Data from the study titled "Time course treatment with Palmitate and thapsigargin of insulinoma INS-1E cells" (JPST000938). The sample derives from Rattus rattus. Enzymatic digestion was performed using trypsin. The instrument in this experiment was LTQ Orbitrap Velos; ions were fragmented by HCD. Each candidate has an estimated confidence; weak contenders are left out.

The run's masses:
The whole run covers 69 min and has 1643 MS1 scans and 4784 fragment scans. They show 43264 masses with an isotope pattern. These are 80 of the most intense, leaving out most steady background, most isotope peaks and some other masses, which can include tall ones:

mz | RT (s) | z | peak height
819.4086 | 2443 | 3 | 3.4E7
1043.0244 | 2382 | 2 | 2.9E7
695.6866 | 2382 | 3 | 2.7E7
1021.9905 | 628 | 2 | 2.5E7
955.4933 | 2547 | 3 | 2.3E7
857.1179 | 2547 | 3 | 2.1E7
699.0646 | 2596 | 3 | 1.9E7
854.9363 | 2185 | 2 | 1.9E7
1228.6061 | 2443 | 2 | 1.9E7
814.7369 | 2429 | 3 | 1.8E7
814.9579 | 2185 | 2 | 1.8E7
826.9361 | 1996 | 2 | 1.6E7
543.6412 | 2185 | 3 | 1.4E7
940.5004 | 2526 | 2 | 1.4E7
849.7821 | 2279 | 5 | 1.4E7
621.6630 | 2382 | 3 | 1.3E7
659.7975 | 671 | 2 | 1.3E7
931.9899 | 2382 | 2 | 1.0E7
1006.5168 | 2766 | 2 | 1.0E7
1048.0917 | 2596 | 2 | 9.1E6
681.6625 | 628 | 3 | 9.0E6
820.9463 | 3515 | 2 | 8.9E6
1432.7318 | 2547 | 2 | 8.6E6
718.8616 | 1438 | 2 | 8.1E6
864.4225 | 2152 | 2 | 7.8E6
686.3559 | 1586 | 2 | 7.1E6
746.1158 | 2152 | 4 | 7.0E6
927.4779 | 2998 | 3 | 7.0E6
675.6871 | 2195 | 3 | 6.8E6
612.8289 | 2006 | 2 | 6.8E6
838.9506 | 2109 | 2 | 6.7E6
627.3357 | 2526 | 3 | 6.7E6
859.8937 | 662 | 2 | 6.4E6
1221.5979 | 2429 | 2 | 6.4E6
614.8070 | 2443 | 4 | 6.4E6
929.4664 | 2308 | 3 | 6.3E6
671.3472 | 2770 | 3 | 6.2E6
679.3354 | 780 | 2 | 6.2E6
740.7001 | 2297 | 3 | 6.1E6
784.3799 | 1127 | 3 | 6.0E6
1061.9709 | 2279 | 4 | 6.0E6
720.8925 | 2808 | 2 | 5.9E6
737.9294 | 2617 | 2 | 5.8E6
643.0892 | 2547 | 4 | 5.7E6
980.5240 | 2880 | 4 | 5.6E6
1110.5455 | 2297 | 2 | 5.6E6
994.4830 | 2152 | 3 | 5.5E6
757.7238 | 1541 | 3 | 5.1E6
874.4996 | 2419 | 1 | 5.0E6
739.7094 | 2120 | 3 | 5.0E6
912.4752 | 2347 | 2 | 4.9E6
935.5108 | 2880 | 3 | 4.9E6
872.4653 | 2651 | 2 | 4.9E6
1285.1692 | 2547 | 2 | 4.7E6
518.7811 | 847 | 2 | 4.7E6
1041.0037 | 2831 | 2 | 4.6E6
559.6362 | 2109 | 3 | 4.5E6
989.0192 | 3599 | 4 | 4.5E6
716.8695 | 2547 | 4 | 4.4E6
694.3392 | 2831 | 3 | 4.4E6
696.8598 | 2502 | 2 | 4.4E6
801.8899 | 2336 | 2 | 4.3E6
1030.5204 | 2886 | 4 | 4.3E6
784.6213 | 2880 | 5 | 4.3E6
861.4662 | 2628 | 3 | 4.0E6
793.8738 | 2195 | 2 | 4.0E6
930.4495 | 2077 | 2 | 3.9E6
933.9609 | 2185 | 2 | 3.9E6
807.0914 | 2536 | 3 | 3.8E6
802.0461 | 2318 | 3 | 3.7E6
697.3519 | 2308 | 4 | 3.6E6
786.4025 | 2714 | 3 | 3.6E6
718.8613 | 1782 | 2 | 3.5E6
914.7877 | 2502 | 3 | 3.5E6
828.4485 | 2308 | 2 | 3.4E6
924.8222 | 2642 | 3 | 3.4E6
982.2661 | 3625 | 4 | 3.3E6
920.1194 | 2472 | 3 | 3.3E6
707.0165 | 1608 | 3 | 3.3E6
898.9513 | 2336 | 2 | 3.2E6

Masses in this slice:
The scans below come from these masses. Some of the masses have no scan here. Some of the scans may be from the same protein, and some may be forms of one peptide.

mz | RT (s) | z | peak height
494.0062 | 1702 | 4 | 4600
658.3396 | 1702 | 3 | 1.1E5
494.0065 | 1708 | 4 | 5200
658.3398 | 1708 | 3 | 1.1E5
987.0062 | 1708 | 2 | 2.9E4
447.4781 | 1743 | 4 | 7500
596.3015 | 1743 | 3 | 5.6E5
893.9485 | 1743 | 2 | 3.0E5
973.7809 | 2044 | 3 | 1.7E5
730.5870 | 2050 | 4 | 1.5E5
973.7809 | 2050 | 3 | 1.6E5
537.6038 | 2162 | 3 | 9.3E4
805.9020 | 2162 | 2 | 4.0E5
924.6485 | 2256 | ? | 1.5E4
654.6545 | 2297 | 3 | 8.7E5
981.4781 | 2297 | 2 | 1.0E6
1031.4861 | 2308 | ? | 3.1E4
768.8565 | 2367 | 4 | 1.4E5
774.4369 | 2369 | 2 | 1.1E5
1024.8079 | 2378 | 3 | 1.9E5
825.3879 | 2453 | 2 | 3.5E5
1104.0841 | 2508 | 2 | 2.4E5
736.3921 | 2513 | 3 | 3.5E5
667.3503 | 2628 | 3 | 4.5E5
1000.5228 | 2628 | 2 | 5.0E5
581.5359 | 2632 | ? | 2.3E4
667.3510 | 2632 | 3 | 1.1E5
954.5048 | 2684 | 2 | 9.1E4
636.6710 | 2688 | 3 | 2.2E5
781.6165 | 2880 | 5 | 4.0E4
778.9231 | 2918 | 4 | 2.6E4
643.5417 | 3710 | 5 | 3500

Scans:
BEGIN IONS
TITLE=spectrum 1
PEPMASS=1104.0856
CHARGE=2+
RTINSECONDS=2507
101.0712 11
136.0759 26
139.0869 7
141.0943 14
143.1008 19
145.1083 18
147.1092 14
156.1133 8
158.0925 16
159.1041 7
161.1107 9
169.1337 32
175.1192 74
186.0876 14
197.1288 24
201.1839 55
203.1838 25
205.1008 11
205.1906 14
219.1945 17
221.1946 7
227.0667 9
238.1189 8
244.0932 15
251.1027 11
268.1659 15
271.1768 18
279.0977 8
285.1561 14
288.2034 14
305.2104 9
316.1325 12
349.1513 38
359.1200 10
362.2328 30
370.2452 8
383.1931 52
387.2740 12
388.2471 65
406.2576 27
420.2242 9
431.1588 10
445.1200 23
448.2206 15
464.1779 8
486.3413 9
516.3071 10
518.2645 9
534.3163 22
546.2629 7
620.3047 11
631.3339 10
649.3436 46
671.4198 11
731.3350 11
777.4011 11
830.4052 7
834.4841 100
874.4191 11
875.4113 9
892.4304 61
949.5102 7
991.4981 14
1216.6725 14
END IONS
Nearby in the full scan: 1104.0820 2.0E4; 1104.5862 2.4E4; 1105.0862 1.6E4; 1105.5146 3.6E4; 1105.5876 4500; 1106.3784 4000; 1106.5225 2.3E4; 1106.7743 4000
Identified fragments:
* 834.4841 = y7
* 175.1192 = y1
* 892.4304 = b5
* 383.1931 = int. PVAD
* 649.3436 = b3
* 349.1513 = int. YGQ
* 169.1337 = int. VP-28
* 406.2576 = b1
* 136.0759 = Y immonium
* 197.1288 = int. VP
* 534.3163 = b2
* 271.1768 = y2-17
* 158.0925 = y1-17
* 244.0932 = int. QD
* 268.1659 = int. PVA
* 448.2206 = int. YGQV
* 186.0876 = int. GQ
* 285.1561 = int. GQV
* 1216.6725 = y11
* 991.4981 = b6
* 288.2034 = y2
* 387.2740 = y3
* 101.0712 = Q immonium
* 671.4198 = y6
* 874.4191 = b5-18
* 777.4011 = b4
* 251.1027 = int. DY-28
* 359.1200 = int. DQD
* 631.3339 = b3-18
* 516.3071 = b2-18
* 486.3413 = y4
* 305.2104 = whole tag
* 875.4113 = b5-17
* 279.0977 = int. DY
* 464.1779 = int. DYGQ
* 370.2452 = y3-17
* 546.2629 = int. PVADY
* 949.5102 = y8
Shortlist:
1. (itraq8)-TQDQDVPVADYGQVVLR 0.99
Protein: Enhancer trap locus 4 (Etl4, A0A8I6GEH8, Rattus norvegicus)

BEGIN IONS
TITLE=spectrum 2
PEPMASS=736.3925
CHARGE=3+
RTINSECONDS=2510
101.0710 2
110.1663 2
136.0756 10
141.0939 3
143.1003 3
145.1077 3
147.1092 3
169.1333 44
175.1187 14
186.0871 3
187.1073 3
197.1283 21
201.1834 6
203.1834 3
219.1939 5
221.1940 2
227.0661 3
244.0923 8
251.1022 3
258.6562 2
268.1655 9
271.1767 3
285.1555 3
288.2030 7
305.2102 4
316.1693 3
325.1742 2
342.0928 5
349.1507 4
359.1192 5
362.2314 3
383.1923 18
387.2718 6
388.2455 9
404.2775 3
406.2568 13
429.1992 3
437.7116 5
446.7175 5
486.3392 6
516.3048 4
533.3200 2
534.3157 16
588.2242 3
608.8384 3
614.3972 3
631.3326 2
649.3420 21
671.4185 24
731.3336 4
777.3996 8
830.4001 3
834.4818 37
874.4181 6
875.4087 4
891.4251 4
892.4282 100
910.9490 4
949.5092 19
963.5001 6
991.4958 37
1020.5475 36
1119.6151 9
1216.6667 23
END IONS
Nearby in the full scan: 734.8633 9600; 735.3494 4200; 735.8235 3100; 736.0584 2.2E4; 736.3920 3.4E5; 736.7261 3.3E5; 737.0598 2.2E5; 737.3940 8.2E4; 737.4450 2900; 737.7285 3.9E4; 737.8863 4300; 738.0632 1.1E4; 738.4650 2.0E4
Same neutral mass as scan 1, at another charge and at about the same time. Shared peaks include that scan's y1, y2, y3, y4, y6, y7, y8 and y11.
Identified fragments:
* 892.4282 = b5
* 169.1333 = int. VP-28
* 834.4818 = y7
* 991.4958 = b6
* 1020.5475 = y9
* 671.4185 = y6
* 1216.6667 = y11
* 197.1283 = int. VP
* 649.3420 = b3
* 949.5092 = y8
* 383.1923 = int. PVAD
* 534.3157 = b2
* 175.1187 = y1
* 406.2568 = b1
* 136.0756 = Y immonium
* 268.1655 = int. PVA
* 1119.6151 = y10
* 244.0923 = int. QD
* 777.3996 = b4
* 288.2030 = y2
* 387.2718 = y3
* 486.3392 = y4
* 963.5001 = a6
* 874.4181 = b5-18
* 359.1192 = int. DQD
* 305.2102 = whole tag
* 875.4087 = b5-17
* 349.1507 = int. YGQ
* 516.3048 = b2-18
* 614.3972 = y5
* 285.1555 = int. GQV
* 608.8384 = y11^2
* 186.0871 = int. GQ
* 271.1767 = y2-17
* 101.0710 = Q immonium
* 631.3326 = b3-18
Shortlist:
1. (itraq8)-TQDQDVPVADYGQVVLR 0.99
Protein: Enhancer trap locus 4 (Etl4, A0A8I6GEH8, Rattus norvegicus)

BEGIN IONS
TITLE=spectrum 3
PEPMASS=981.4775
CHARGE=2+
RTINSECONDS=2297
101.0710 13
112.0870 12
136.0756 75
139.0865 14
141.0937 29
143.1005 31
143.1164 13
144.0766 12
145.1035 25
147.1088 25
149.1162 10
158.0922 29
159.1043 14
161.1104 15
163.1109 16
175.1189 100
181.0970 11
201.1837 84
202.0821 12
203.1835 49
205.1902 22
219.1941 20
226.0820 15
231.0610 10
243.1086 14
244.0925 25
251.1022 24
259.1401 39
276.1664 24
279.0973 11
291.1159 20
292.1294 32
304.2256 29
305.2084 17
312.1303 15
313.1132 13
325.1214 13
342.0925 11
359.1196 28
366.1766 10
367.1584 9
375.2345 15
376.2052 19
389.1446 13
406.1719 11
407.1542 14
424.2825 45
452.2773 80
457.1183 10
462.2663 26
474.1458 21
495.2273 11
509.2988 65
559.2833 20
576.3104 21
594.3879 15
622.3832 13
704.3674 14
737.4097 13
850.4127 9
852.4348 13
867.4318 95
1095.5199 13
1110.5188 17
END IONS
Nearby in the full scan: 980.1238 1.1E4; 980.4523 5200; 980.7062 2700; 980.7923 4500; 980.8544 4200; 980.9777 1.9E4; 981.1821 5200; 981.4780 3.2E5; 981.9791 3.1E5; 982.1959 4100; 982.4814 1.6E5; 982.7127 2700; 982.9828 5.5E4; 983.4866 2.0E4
Identified fragments:
* 175.1189 = y1
* 867.4318 = y7
* 452.2773 = b1
* 136.0756 = Y immonium
* 509.2988 = b2
* 424.2825 = a1
* 259.1401 = y2-17
* 292.1294 = int. YQ
* 158.0922 = y1-17
* 359.1196 = int. DDQ
* 462.2663 = y4
* 244.0925 = int. DQ
* 276.1664 = y2
* 251.1022 = int. DY-28
* 576.3104 = y5
* 474.1458 = int. DDQD
* 559.2833 = y5-17
* 1110.5188 = y9
* 305.2084 = whole tag
* 375.2345 = y3
* 594.3879 = a3
* 243.1086 = int. QN
* 407.1542 = int. QDY
* 704.3674 = y6
* 852.4348 = b5
* 101.0710 = Q immonium
* 737.4097 = b4
* 622.3832 = b3
* 1095.5199 = b7
* 202.0821 = int. NS
* 112.0870 = R-17 immonium
* 279.0973 = int. DY
* 406.1719 = int. YQN
* 231.0610 = int. DD
* 850.4127 = y7-17
Shortlist:
1. (itraq8)-FGIDDQDYQNSVTR 0.99
Protein: Phosphatidylinositol 5-phosphate 4-kinase type-2 beta (Pip4k2b, O88377, Rattus norvegicus)

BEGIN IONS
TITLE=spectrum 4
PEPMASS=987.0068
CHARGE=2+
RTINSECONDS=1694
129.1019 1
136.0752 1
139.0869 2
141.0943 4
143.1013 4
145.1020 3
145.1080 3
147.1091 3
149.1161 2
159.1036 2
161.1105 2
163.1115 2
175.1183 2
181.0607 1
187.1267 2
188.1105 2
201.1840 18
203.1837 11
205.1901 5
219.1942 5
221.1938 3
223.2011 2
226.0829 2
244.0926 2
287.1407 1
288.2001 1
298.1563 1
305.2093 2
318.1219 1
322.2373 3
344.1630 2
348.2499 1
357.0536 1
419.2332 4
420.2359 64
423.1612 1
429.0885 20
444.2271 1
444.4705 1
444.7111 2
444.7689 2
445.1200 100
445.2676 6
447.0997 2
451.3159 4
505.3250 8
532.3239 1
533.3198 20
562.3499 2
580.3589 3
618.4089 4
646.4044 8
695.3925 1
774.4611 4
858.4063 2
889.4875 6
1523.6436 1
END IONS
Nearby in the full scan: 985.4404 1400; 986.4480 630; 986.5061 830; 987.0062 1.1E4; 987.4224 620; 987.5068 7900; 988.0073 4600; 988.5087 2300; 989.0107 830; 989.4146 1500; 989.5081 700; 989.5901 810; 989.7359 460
Identified fragments:
* 420.2359 = b1
* 533.3198 = b2
* 505.3250 = a2
* 646.4044 = b3
* 889.4875 = b5
* 451.3159 = y1
* 618.4089 = a3
* 774.4611 = b4
* 580.3589 = y2
* 562.3499 = y2-18
* 305.2093 = whole tag
Shortlist:
1. (itraq8)-DLIQDQNM(ox)DEK(itraq8) 0.99
Protein: Pinin (Pnn, D3ZAY8, Rattus norvegicus)

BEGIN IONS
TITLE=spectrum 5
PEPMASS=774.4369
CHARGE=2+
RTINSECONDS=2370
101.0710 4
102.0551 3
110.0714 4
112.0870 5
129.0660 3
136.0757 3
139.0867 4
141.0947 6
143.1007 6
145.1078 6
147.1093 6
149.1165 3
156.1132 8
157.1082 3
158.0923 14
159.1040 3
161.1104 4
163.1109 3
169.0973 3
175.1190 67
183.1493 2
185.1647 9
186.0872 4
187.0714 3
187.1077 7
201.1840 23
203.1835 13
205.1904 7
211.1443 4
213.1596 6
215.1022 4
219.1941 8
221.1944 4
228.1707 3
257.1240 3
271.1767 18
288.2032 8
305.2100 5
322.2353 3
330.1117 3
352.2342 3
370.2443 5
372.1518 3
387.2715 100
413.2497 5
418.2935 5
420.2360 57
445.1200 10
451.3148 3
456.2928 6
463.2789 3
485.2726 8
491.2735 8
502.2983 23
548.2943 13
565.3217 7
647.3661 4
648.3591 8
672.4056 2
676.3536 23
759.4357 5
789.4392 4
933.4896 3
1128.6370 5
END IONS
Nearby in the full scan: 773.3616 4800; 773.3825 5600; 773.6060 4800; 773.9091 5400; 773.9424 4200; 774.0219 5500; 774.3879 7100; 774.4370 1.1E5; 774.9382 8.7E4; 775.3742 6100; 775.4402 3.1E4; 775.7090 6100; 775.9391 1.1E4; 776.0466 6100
Identified fragments:
* 387.2715 = y3
* 175.1190 = y1
* 420.2360 = b1
* 502.2983 = y4
* 676.3536 = b4
* 271.1767 = y2-17
* 158.0923 = y1-17
* 548.2943 = b3
* 185.1647 = int. VL-28
* 648.3591 = a4
* 491.2735 = b2
* 288.2032 = y2
* 485.2726 = y4-17
* 187.1077 = int. N(deam)V-28
* 213.1596 = int. VL
* 370.2443 = y3-17
* 1128.6370 = y11
* 112.0870 = R-17 immonium
* 759.4357 = y7
* 305.2100 = whole tag
* 789.4392 = b5
* 186.0872 = int. GQ
* 215.1022 = int. N(deam)V
* 101.0710 = Q immonium
* 933.4896 = b7
* 129.0660 = int. AG
* 463.2789 = a2
* 157.1082 = y1-18
* 257.1240 = int. AGQ
* 672.4056 = y6
Shortlist:
1. (itraq8)-DAGQISGLN(deam)VLR 0.99
Protein: Stress-70 protein, mitochondrial (Hspa9, P48721, Rattus norvegicus)

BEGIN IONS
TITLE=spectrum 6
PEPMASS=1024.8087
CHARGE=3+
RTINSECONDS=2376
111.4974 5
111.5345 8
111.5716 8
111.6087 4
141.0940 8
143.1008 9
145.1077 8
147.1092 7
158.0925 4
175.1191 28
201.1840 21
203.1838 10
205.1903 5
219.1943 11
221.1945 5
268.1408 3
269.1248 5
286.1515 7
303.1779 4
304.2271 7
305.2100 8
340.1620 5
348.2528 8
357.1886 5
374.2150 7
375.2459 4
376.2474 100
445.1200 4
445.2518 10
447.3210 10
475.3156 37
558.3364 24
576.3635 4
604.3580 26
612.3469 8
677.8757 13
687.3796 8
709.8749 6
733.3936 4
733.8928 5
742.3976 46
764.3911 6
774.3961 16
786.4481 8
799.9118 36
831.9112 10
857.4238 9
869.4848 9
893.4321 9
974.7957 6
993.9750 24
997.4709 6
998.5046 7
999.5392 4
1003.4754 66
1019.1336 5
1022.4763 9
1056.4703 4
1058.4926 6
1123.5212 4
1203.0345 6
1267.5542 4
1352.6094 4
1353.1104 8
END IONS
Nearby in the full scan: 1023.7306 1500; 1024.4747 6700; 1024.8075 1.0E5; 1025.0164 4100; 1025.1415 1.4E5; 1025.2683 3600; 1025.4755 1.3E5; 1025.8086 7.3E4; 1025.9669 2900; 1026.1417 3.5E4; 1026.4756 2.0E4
Identified fragments:
* 376.2474 = b1
* 1003.4754 = prec-64^3
* 742.3976 = y13-64^2
* 475.3156 = b2
* 799.9118 = y14-64^2
* 175.1191 = y1
* 604.3580 = b3
* 558.3364 = y5
* 774.3961 = y13^2
* 677.8757 = y12-64^2
* 831.9112 = y14^2
* 447.3210 = a2
* 445.2518 = y4
* 893.4321 = b5
* 869.4848 = y8-64
* 1022.4763 = b6
* 786.4481 = y7
* 305.2100 = whole tag
* 687.3796 = y6
* 348.2528 = a1
* 374.2150 = y3
* 286.1515 = y2-17
* 764.3911 = b4
* 709.8749 = y12^2
* 357.1886 = y3-17
* 1019.1336 = prec-17^3
* 303.1779 = y2
* 158.0925 = y1-17
* 576.3635 = a3
Shortlist:
1. (itraq8)-AVEC(cam)EEGSEDDESLREM(ox)VELAAQR 0.99
Protein: Cleavage and polyadenylation specific factor 3 (Cpsf3, A0A8I5ZTR8, Rattus norvegicus)

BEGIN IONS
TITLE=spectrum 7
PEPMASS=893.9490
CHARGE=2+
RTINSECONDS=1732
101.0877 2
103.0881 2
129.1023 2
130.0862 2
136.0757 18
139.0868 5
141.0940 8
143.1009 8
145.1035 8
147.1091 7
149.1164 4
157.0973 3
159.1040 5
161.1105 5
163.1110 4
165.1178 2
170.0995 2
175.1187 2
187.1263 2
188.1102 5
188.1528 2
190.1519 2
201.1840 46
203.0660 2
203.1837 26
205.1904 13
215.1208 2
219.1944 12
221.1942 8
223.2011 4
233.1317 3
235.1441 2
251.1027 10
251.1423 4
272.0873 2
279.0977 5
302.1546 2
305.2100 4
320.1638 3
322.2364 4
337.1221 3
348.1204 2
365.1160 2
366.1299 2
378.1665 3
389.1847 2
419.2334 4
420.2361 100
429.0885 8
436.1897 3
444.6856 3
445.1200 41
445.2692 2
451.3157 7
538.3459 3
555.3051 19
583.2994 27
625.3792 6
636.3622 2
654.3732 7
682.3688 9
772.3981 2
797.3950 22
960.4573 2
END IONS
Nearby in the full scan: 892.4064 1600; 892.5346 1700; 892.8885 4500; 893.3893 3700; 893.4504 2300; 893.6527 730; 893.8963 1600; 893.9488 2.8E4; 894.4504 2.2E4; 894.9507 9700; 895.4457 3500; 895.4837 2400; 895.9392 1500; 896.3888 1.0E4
Identified fragments:
* 420.2361 = b1
* 583.2994 = b2
* 797.3950 = b4
* 555.3051 = a2
* 136.0757 = Y immonium
* 251.1027 = int. YS
* 682.3688 = b3
* 451.3157 = y1
* 654.3732 = a3
* 625.3792 = y3
* 279.0977 = int. DY
* 305.2100 = whole tag
* 378.1665 = int. YVD
* 538.3459 = y2
* 203.0660 = int. SD
* 348.1204 = int. DYS-18
* 366.1299 = int. DYS
* 960.4573 = b5
Shortlist:
1. (itraq8)-DYVDYSDSSK(itraq8) 0.99
Protein: H/ACA ribonucleoprotein complex subunit DKC1 (Dkc1, P40615, Rattus norvegicus)

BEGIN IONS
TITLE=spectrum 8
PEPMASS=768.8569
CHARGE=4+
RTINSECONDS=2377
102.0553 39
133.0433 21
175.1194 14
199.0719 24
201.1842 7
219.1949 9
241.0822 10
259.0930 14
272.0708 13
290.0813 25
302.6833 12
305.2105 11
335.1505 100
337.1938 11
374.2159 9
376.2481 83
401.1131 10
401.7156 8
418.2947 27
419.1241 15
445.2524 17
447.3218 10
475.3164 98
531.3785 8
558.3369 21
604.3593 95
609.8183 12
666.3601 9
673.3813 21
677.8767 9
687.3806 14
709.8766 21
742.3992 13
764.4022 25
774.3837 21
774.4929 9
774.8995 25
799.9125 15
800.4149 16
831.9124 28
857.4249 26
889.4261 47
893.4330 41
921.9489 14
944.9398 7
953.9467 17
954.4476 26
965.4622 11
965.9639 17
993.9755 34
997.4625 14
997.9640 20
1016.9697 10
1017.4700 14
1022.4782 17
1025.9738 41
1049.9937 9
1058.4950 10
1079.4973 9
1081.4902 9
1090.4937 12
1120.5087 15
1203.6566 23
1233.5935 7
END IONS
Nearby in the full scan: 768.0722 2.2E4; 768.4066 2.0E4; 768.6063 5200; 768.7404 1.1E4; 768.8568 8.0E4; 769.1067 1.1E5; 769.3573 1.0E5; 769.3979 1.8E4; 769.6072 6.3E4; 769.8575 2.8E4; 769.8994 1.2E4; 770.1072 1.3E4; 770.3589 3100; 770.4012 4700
The same neutral mass as scan 6, at another charge and at about the same time. Recurring here: scan 6's b6, y1, y3, y4, y5, y6, y12^2 and y14^2.
Identified fragments:
* 475.3164 = b2
* 604.3593 = b3
* 376.2481 = b1
* 889.4261 = y15^2
* 893.4330 = b5
* 1025.9738 = y18^2
* 102.0553 = E immonium
* 993.9755 = y18-64^2
* 831.9124 = y14^2
* 954.4476 = y16^2 isotope
* 857.4249 = y15-64^2
* 290.0813 = int. EC(cam)
* 133.0433 = C(cam) immonium
* 558.3369 = y5
* 709.8766 = y12^2
* 997.9640 = y17^2 isotope
* 953.9467 = y16^2
* 445.2524 = y4
* 1022.4782 = b6
* 965.9639 = y17-64^2 isotope
* 800.4149 = y14-64^2 isotope
* 799.9125 = y14-64^2
* 419.1241 = int. EC(cam)E
* 175.1194 = y1
* 687.3806 = y6
* 921.9489 = y16-64^2
* 259.0930 = int. EE
* 997.4625 = y17^2
* 1017.4700 = y18-18^2 isotope
* 272.0708 = int. EC(cam)-18
* 1090.4937 = y19^2
* 609.8183 = y10^2
* 965.4622 = y17-64^2
* 305.2105 = whole tag
* 401.1131 = int. EC(cam)E-18
* 1058.4950 = y19-64^2
* 241.0822 = int. EE-18
* 447.3218 = a2
* 1016.9697 = y18-18^2
* 1081.4902 = y19-18^2
* 374.2159 = y3
* 677.8767 = y12-64^2
* 1079.4973 = b7
* 666.3601 = y11^2
* 944.9398 = y16-18^2
Shortlist:
1. (itraq8)-AVEC(cam)EEGSEDDESLREM(ox)VELAAQR 0.99
Protein: Cleavage and polyadenylation specific factor 3 (Cpsf3, A0A8I5ZTR8, Rattus norvegicus)

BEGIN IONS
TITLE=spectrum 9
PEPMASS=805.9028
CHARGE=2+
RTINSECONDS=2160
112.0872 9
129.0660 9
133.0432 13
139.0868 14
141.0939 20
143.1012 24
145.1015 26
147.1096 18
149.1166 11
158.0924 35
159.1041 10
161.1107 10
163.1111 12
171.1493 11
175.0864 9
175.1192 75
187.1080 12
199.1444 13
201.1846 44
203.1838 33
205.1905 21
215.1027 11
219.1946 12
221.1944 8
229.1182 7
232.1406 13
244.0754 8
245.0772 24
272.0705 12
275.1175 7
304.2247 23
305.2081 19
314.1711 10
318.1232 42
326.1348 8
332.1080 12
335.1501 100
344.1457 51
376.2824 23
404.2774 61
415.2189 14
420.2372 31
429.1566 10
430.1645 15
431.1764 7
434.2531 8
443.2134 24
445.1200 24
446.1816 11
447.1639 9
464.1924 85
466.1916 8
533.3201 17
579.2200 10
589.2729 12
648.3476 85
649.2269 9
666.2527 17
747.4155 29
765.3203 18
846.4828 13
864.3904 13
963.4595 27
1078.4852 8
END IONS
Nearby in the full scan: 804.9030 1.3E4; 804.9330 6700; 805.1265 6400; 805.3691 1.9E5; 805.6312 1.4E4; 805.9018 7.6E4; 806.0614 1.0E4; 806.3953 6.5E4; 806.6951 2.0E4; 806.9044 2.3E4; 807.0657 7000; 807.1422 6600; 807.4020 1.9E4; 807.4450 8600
Identified fragments:
* 335.1501 = y2
* 464.1924 = y3
* 648.3476 = b3
* 175.1192 = y1
* 404.2774 = b1
* 344.1457 = int. EDV
* 318.1232 = y2-17
* 158.0924 = y1-17
* 747.4155 = b4
* 963.4595 = y8
* 443.2134 = int. EDVV
* 245.0772 = int. ED
* 376.2824 = a1
* 305.2081 = whole tag
* 765.3203 = y6
* 666.2527 = y5
* 533.3201 = b2
* 846.4828 = b5
* 199.1444 = int. VV
* 864.3904 = y7
* 133.0432 = C(cam) immonium
* 332.1080 = int. SDE
* 187.1080 = int. VS
* 215.1027 = int. DV
* 171.1493 = int. VV-28
* 446.1816 = y3-18
* 314.1711 = int. DVV
* 579.2200 = y4
* 112.0872 = R-17 immonium
* 649.2269 = y5-17
* 447.1639 = y3-17
* 1078.4852 = y9
* 326.1348 = int. EDV-18
* 431.1764 = int. VSDE
Shortlist:
1. (itraq8)-VEDVVVSDEC(cam)R 0.99
Protein: Glucosamine 6-phosphate N-acetyltransferase (Gnpnat1, A6KDZ8, Rattus norvegicus)

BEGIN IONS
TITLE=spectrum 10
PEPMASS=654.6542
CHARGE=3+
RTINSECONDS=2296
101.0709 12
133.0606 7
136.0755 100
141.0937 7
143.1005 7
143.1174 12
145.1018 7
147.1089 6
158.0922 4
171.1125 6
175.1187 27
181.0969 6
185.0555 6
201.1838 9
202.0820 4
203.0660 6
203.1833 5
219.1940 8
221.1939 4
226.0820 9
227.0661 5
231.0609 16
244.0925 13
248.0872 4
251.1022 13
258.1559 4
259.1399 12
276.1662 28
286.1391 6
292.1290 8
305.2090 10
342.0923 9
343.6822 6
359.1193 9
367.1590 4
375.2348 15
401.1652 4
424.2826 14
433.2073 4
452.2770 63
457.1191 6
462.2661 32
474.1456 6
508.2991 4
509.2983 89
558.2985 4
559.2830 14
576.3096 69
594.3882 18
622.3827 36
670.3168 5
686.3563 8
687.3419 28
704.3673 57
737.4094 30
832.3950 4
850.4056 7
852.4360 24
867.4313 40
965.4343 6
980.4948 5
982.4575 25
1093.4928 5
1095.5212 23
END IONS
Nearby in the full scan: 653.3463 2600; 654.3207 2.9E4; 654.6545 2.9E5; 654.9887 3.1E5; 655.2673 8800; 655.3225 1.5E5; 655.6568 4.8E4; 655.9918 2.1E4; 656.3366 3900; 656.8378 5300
The same neutral mass as scan 3, at another charge and at about the same time. Recurring here: that scan's b7, y1, y2, y3, y4, y5, y6 and y7.
Identified fragments:
* 136.0755 = Y immonium
* 509.2983 = b2
* 576.3096 = y5
* 452.2770 = b1
* 704.3673 = y6
* 867.4313 = y7
* 622.3827 = b3
* 462.2661 = y4
* 737.4094 = b4
* 687.3419 = y6-17
* 276.1662 = y2
* 175.1187 = y1
* 982.4575 = y8
* 852.4360 = b5
* 1095.5212 = b7
* 594.3882 = a3
* 231.0609 = int. DD
* 375.2348 = y3
* 559.2830 = y5-17
* 424.2826 = a1
* 244.0925 = int. DQ
* 259.1399 = y2-17
* 143.1174 = int. GI-28
* 101.0709 = Q immonium
* 305.2090 = whole tag
* 359.1193 = int. DDQ
* 686.3563 = y6-18
* 292.1290 = int. YQ
* 850.4056 = y7-17
* 343.6822 = y6-18^2
* 171.1125 = int. GI
* 203.0660 = int. DD-28
* 474.1456 = int. DDQD
* 965.4343 = y8-17
* 286.1391 = int. GID
* 980.4948 = b6
* 1093.4928 = y9-17
* 558.2985 = y5-18
* 158.0922 = y1-17
* 202.0820 = int. NS
* 401.1652 = int. GIDD
* 258.1559 = y2-18
Shortlist:
1. (itraq8)-FGIDDQDYQNSVTR 0.99
Protein: Phosphatidylinositol 5-phosphate 4-kinase type-2 beta (Pip4k2b, O88377, Rattus norvegicus)

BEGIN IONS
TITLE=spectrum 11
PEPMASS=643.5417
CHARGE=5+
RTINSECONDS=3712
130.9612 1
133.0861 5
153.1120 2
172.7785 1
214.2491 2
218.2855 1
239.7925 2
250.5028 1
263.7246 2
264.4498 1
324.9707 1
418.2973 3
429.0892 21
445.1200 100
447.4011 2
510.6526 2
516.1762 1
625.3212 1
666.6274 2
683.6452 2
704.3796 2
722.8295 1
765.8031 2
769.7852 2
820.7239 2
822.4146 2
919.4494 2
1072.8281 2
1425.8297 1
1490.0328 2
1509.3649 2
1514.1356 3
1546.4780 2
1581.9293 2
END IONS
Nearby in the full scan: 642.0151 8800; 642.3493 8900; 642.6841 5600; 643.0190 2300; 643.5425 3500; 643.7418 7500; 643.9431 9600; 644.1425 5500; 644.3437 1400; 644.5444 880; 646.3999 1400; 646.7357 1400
Identified fragments: no assignments
Shortlist: no peptide assigned

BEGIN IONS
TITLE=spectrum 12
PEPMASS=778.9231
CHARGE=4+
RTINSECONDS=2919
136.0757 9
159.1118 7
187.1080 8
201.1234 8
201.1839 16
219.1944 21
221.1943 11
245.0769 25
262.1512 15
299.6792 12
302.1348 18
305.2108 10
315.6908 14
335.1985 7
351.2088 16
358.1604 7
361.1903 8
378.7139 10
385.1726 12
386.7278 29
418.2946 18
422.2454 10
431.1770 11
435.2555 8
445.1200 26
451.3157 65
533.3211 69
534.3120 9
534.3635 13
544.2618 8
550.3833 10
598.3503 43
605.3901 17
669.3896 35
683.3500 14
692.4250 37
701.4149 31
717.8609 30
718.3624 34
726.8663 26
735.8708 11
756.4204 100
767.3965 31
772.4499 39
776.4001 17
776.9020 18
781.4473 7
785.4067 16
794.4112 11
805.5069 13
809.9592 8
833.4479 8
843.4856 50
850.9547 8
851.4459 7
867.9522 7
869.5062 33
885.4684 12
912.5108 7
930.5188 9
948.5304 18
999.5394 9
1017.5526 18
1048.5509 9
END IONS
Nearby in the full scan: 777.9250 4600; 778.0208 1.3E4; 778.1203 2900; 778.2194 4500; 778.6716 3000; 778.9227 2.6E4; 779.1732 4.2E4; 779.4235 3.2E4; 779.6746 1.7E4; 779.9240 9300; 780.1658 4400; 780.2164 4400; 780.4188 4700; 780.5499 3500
Identified fragments:
* 756.4204 = y4
* 533.3211 = b2
* 451.3157 = y1
* 843.4856 = b6
* 598.3503 = y2
* 772.4499 = b5
* 692.4250 = y4-64
* 669.3896 = y3
* 869.5062 = y5
* 701.4149 = b4
* 245.0769 = int. DE
* 418.2946 = b1
* 302.1348 = int. SVD
* 1017.5526 = b8
* 605.3901 = y3-64
* 805.5069 = y5-64
* 299.6792 = y2^2
* 385.1726 = int. PTGE
* 431.1770 = int. SVDE
* 305.2108 = whole tag
* 378.7139 = y4^2
* 1048.5509 = y17^2
* 999.5394 = b8-18
* 930.5188 = b7
* 435.2555 = y5^2
* 187.1080 = int. SV
* 201.1234 = int. IS
* 912.5108 = b7-18
* 335.1985 = y3^2
* 159.1118 = int. SV-28
* 358.1604 = int. DEL
Shortlist:
1. (itraq8)-LDPAAASSPTGESVISVDELISAM(ox)K(itraq8) 0.90
Protein: Mitochondrial proton/calcium exchanger protein (Letm1, Q5XIN6, Rattus norvegicus)

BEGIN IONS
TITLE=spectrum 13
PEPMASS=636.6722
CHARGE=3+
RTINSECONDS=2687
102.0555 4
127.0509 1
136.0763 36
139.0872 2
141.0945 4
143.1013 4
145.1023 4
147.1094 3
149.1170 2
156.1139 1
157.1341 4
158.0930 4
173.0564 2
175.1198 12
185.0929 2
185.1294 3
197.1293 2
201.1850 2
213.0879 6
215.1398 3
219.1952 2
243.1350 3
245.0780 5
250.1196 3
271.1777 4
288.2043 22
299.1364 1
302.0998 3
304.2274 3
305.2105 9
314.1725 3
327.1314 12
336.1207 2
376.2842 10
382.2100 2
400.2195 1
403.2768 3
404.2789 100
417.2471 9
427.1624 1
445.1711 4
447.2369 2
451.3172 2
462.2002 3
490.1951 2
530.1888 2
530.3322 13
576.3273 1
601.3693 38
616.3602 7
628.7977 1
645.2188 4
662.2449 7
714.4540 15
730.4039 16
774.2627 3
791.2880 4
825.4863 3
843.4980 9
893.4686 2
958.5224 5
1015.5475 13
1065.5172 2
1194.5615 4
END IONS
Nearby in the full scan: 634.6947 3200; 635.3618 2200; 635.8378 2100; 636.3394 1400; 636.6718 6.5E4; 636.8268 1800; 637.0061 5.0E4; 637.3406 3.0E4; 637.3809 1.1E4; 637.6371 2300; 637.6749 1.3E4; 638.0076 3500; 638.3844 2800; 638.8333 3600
Identified fragments:
* 404.2789 = b1
* 601.3693 = y5
* 136.0763 = Y immonium
* 288.2043 = y2
* 730.4039 = b4
* 714.4540 = y6
* 1015.5475 = y9
* 530.3322 = y4
* 327.1314 = int. PDN
* 175.1198 = y1
* 376.2842 = a1
* 305.2105 = whole tag
* 417.2471 = y3
* 843.4980 = y7
* 662.2449 = int. PDNYGD
* 616.3602 = b3
* 213.0879 = int. PD
* 958.5224 = y8
* 245.0780 = int. DE
* 1194.5615 = b8
* 102.0555 = E immonium
* 271.1777 = y2-17
* 158.0930 = y1-17
* 157.1341 = int. IA-28
* 314.1725 = int. EIA
* 185.1294 = int. IA
* 243.1350 = int. EI
* 825.4863 = y7-18
* 302.0998 = int. GDE
* 215.1398 = int. EI-28
* 1065.5172 = b7
* 490.1951 = int. PDNY
* 173.0564 = int. GD
* 893.4686 = b5
* 336.1207 = int. YGD
* 185.0929 = int. PD-28
* 400.2195 = y3-17
Shortlist:
1. (itraq8)-VPDNYGDEIAIELR 0.99
Protein: Regulator of nonsense transcripts 1 (Upf1, A0A0U1RS25, Rattus norvegicus)

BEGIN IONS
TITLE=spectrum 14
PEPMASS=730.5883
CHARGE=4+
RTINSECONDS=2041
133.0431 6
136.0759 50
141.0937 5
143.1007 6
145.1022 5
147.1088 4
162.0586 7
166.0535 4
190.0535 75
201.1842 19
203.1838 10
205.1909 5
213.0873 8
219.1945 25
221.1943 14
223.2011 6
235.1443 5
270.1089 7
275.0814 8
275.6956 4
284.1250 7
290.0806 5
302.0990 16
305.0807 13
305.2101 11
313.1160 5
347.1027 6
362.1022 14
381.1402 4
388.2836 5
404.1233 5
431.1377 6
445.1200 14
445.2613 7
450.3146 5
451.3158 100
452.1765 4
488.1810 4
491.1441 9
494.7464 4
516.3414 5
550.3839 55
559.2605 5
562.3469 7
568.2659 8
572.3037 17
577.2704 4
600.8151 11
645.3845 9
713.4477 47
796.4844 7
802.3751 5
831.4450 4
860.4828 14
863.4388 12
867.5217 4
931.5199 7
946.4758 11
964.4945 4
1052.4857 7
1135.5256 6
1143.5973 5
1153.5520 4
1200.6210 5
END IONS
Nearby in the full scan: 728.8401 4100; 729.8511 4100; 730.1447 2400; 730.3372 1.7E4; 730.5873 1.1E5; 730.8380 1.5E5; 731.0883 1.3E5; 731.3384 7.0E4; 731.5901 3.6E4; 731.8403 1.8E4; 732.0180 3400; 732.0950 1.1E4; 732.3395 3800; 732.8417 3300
Identified fragments:
* 451.3158 = y1
* 190.0535 = b1
* 550.3839 = y2
* 136.0759 = Y immonium
* 713.4477 = y3
* 572.3037 = y7^2
* 302.0990 = int. DGE
* 860.4828 = y4
* 362.1022 = b3
* 305.0807 = b2
* 305.2101 = whole tag
* 600.8151 = y8^2
* 491.1441 = b4
* 213.0873 = int. PD
* 568.2659 = b7-18^2
* 275.0814 = int. GGC(cam)
* 284.1250 = int. EGP
* 796.4844 = y4-64
* 931.5199 = y5
* 1052.4857 = b6
* 562.3469 = int. EK(itraq8)
* 270.1089 = int. GPD
* 162.0586 = a1
* 1135.5256 = b7-18
* 431.1377 = int. DGEE
* 133.0431 = C(cam) immonium
* 347.1027 = int. GC(cam)E
* 1143.5973 = y7
* 802.3751 = y12^2
* 404.1233 = int. GGC(cam)E
* 290.0806 = int. C(cam)E
* 1200.6210 = y8
* 275.6956 = y2^2
* 577.2704 = b7^2
* 867.5217 = y5-64
Shortlist:
1. (ac)-M(ox)DGEEK(itraq8)TYGGC(cam)EGPDAM(ox)YVK(itraq8) 0.99
Protein: Elongin-C (Eloc, P83941, Rattus norvegicus)

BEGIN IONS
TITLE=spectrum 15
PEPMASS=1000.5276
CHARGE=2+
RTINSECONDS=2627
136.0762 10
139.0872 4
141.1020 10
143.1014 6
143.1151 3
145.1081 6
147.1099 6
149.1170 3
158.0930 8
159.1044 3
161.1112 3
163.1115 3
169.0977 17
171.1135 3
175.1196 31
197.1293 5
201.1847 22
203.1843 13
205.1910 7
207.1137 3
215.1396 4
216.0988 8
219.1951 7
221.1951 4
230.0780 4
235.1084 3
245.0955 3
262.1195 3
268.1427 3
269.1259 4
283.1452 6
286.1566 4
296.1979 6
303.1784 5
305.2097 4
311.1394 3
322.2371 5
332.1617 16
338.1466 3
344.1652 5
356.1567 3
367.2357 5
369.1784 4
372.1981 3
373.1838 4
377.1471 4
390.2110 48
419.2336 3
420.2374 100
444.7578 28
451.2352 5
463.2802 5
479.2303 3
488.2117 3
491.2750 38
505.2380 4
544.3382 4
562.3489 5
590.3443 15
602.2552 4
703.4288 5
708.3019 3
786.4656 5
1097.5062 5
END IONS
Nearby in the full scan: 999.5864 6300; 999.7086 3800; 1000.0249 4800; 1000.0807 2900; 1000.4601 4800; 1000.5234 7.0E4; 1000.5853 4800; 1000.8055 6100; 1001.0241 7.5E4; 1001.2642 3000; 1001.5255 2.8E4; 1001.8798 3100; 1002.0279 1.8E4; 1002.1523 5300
Identified fragments:
* 420.2374 = b1
* 390.2110 = y3
* 491.2750 = b2
* 175.1196 = y1
* 169.0977 = int. PA
* 332.1617 = int. PAY
* 590.3443 = b3
* 136.0762 = Y immonium
* 141.1020 = int. PA-28
* 216.0988 = int. SQ
* 158.0930 = y1-17
* 283.1452 = int. YF-28
* 1097.5062 = y9
* 562.3489 = a3
* 197.1293 = int. VP
* 303.1784 = y2
* 786.4656 = b5-18
* 703.4288 = b4
* 463.2802 = a2
* 377.1471 = int. FND
* 230.0780 = int. ND
* 602.2552 = y5-17
* 305.2097 = whole tag
* 373.1838 = y3-17
* 505.2380 = y4
* 215.1396 = int. IT
* 207.1137 = int. AY-28
* 311.1394 = int. YF
* 708.3019 = int. PAYFND
* 262.1195 = int. FN
* 235.1084 = int. AY
* 479.2303 = int. PAYF
* 171.1135 = int. AV
* 488.2117 = y4-17
* 143.1151 = int. AV-28
* 372.1981 = y3-18
Shortlist:
1. (itraq8)-N(deam)AVITVPAYFNDSQR 0.99
Protein: Stress-70 protein, mitochondrial (Hspa9, P48721, Rattus norvegicus) (or a close relative)

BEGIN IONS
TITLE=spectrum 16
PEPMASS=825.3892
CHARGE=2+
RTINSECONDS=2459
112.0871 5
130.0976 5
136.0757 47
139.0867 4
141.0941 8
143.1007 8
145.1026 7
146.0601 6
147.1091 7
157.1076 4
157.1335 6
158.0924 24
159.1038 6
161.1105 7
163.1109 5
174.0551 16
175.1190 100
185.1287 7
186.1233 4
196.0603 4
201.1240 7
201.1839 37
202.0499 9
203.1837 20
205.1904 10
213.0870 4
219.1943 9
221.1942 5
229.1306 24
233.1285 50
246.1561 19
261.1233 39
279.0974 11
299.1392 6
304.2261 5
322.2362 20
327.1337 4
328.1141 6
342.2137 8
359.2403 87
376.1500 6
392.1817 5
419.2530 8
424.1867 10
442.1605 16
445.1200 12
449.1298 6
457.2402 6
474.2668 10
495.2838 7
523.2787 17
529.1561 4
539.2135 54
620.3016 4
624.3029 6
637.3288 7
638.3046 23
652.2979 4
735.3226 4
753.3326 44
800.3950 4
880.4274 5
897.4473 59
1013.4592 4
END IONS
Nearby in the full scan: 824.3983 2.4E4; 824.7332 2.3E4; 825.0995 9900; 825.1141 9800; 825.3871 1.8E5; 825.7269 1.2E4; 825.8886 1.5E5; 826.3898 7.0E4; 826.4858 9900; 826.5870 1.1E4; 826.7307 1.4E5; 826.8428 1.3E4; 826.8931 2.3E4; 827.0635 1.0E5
Identified fragments:
* 175.1190 = y1
* 359.2403 = y3
* 897.4473 = y7
* 539.2135 = int. DPYY
* 233.1285 = int. PY-28
* 136.0757 = Y immonium
* 753.3326 = b3
* 261.1233 = int. PY
* 229.1306 = y2-17
* 158.0924 = y1-17
* 638.3046 = b2
* 246.1561 = y2
* 523.2787 = b1
* 442.1605 = int. YYD
* 279.0974 = int. YD
* 424.1867 = int. PYY
* 474.2668 = y4
* 342.2137 = y3-17
* 185.1287 = int. IA
* 637.3288 = y5
* 495.2838 = a1
* 457.2402 = y4-17
* 299.1392 = int. YY-28
* 157.1335 = int. IA-28
* 328.1141 = int. DDP
* 376.1500 = int. DPY
* 392.1817 = int. YDI
* 112.0871 = R-17 immonium
* 880.4274 = y7-17
* 213.0870 = int. DP
* 800.3950 = y6
* 652.2979 = int. PYYDI
* 157.1076 = y1-18
* 735.3226 = b3-18
* 327.1337 = int. YY
* 1013.4592 = b5
* 620.3016 = b2-18
Shortlist:
1. (itraq8)-W(diox)DDPYYDIAR 0.90
Protein: Rho GTPase activating protein 1 (Arhgap1, A0A0G2JYR5, Rattus norvegicus)

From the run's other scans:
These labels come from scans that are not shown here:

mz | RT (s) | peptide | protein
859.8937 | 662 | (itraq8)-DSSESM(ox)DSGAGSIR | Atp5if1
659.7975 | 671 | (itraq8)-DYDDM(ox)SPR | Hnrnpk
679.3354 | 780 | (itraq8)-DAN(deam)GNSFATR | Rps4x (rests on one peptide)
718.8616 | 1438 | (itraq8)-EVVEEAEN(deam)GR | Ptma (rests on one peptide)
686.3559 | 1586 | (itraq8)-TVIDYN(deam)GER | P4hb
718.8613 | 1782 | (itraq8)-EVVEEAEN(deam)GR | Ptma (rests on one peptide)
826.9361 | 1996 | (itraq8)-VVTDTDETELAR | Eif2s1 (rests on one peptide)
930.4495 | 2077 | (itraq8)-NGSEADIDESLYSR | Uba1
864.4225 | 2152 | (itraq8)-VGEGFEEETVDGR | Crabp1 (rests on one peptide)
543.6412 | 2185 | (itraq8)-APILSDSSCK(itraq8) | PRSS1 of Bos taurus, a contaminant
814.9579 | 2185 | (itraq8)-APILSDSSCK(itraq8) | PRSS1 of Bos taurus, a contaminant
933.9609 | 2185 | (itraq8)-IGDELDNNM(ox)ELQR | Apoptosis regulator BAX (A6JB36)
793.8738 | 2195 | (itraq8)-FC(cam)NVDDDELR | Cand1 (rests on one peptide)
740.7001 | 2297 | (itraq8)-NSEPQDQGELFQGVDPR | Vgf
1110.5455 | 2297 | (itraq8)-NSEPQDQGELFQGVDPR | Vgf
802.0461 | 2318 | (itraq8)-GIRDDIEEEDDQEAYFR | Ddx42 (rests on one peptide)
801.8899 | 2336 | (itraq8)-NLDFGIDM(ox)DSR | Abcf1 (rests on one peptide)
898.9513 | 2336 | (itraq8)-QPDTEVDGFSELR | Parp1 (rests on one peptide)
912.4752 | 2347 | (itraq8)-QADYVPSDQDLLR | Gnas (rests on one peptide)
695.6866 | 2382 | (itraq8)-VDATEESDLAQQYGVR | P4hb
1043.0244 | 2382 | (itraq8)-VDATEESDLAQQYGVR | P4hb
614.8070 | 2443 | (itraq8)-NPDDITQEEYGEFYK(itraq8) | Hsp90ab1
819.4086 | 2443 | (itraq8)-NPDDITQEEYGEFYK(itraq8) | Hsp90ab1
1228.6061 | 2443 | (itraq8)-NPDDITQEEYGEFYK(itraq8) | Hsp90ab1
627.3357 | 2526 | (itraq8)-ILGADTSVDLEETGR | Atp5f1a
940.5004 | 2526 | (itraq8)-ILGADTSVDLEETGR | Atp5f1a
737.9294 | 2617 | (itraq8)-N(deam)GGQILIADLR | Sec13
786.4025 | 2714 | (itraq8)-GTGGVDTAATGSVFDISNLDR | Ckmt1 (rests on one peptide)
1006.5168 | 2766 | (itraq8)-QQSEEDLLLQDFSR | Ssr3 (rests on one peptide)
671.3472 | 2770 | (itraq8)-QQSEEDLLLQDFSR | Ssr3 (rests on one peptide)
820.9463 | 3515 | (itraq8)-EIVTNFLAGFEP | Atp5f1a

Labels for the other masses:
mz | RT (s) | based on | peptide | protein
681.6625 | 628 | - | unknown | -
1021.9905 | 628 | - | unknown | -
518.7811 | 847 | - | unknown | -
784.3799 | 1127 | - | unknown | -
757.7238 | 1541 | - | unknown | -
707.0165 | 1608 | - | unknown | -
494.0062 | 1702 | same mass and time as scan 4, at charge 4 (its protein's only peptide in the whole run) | (itraq8)-DLIQDQNM(ox)DEK(itraq8) | Pnn (rests on one peptide)
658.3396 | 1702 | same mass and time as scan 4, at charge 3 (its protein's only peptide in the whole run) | (itraq8)-DLIQDQNM(ox)DEK(itraq8) | Pnn (rests on one peptide)
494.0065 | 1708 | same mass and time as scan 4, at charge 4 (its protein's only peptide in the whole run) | (itraq8)-DLIQDQNM(ox)DEK(itraq8) | Pnn (rests on one peptide)
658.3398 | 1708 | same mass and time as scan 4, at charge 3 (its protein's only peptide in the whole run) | (itraq8)-DLIQDQNM(ox)DEK(itraq8) | Pnn (rests on one peptide)
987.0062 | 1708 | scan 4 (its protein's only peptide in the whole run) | (itraq8)-DLIQDQNM(ox)DEK(itraq8) | Pnn (rests on one peptide)
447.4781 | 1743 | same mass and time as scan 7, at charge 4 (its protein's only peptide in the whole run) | (itraq8)-DYVDYSDSSK(itraq8) | Dkc1 (rests on one peptide)
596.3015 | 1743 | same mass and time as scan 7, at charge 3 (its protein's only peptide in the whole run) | (itraq8)-DYVDYSDSSK(itraq8) | Dkc1 (rests on one peptide)
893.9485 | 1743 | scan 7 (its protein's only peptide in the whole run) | (itraq8)-DYVDYSDSSK(itraq8) | Dkc1 (rests on one peptide)
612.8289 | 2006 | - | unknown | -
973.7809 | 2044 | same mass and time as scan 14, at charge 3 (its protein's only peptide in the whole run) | (ac)-M(ox)DGEEK(itraq8)TYGGC(cam)EGPDAM(ox)YVK(itraq8) | Eloc (rests on one peptide)
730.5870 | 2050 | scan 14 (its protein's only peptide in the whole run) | (ac)-M(ox)DGEEK(itraq8)TYGGC(cam)EGPDAM(ox)YVK(itraq8) | Eloc (rests on one peptide)
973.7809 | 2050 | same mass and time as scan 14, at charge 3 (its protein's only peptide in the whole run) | (ac)-M(ox)DGEEK(itraq8)TYGGC(cam)EGPDAM(ox)YVK(itraq8) | Eloc (rests on one peptide)
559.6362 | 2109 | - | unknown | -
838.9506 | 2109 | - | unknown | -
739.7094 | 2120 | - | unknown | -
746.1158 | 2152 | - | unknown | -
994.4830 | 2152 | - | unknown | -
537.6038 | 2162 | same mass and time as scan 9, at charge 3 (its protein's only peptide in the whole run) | (itraq8)-VEDVVVSDEC(cam)R | Gnpnat1 (rests on one peptide)
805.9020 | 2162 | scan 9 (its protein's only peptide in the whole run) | (itraq8)-VEDVVVSDEC(cam)R | Gnpnat1 (rests on one peptide)
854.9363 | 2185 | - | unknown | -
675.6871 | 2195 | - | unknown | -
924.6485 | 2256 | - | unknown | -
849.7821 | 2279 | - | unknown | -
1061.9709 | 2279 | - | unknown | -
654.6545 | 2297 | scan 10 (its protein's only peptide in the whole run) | (itraq8)-FGIDDQDYQNSVTR | Pip4k2b (rests on one peptide)
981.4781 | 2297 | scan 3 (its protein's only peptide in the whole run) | (itraq8)-FGIDDQDYQNSVTR | Pip4k2b (rests on one peptide)
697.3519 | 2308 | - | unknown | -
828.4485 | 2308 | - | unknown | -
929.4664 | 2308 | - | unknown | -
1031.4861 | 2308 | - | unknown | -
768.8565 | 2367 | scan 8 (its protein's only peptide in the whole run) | (itraq8)-AVEC(cam)EEGSEDDESLREM(ox)VELAAQR | Cpsf3 (rests on one peptide)
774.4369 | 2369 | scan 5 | (itraq8)-DAGQISGLN(deam)VLR | Hspa9
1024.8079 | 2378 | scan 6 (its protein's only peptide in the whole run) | (itraq8)-AVEC(cam)EEGSEDDESLREM(ox)VELAAQR | Cpsf3 (rests on one peptide)
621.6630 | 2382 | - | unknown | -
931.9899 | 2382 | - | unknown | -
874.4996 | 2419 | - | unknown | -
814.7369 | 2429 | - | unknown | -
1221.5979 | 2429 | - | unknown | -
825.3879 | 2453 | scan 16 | (itraq8)-W(diox)DDPYYDIAR | Arhgap1
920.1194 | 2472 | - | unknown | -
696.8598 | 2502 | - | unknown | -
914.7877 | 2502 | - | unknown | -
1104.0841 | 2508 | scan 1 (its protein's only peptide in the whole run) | (itraq8)-TQDQDVPVADYGQVVLR | Etl4 (rests on one peptide)
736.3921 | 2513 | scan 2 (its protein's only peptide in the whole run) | (itraq8)-TQDQDVPVADYGQVVLR | Etl4 (rests on one peptide)
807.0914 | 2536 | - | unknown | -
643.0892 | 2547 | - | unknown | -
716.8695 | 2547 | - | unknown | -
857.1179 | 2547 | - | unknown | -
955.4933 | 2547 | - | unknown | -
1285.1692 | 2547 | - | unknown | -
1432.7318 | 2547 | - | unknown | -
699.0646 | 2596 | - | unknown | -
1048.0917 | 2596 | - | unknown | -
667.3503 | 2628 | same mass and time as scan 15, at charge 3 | (itraq8)-N(deam)AVITVPAYFNDSQR | Hspa9 (or a close relative)
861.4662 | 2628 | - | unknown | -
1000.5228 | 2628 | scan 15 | (itraq8)-N(deam)AVITVPAYFNDSQR | Hspa9 (or a close relative)
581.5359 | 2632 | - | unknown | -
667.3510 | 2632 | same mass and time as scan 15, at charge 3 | (itraq8)-N(deam)AVITVPAYFNDSQR | Hspa9 (or a close relative)
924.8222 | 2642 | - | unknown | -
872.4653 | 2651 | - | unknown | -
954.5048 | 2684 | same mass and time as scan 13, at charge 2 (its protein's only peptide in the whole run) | (itraq8)-VPDNYGDEIAIELR | Upf1 (rests on one peptide)
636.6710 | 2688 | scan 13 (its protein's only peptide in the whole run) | (itraq8)-VPDNYGDEIAIELR | Upf1 (rests on one peptide)
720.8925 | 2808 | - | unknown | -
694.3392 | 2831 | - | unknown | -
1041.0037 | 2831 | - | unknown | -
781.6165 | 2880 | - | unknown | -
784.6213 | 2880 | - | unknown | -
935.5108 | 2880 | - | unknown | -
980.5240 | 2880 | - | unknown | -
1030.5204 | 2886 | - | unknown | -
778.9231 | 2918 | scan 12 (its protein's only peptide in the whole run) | (itraq8)-LDPAAASSPTGESVISVDELISAM(ox)K(itraq8) | Letm1 (rests on one peptide)
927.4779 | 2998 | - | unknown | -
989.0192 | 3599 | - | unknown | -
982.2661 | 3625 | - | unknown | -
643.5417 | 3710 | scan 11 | unknown | -

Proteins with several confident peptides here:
- Scans 5 and 15: 2 peptides of Stress-70 protein, mitochondrial (Hspa9, P48721, Rattus norvegicus). These scans cover residues 188-202 and 207-218 of its 679 residues. 1 of the peptides could also come from a close relative.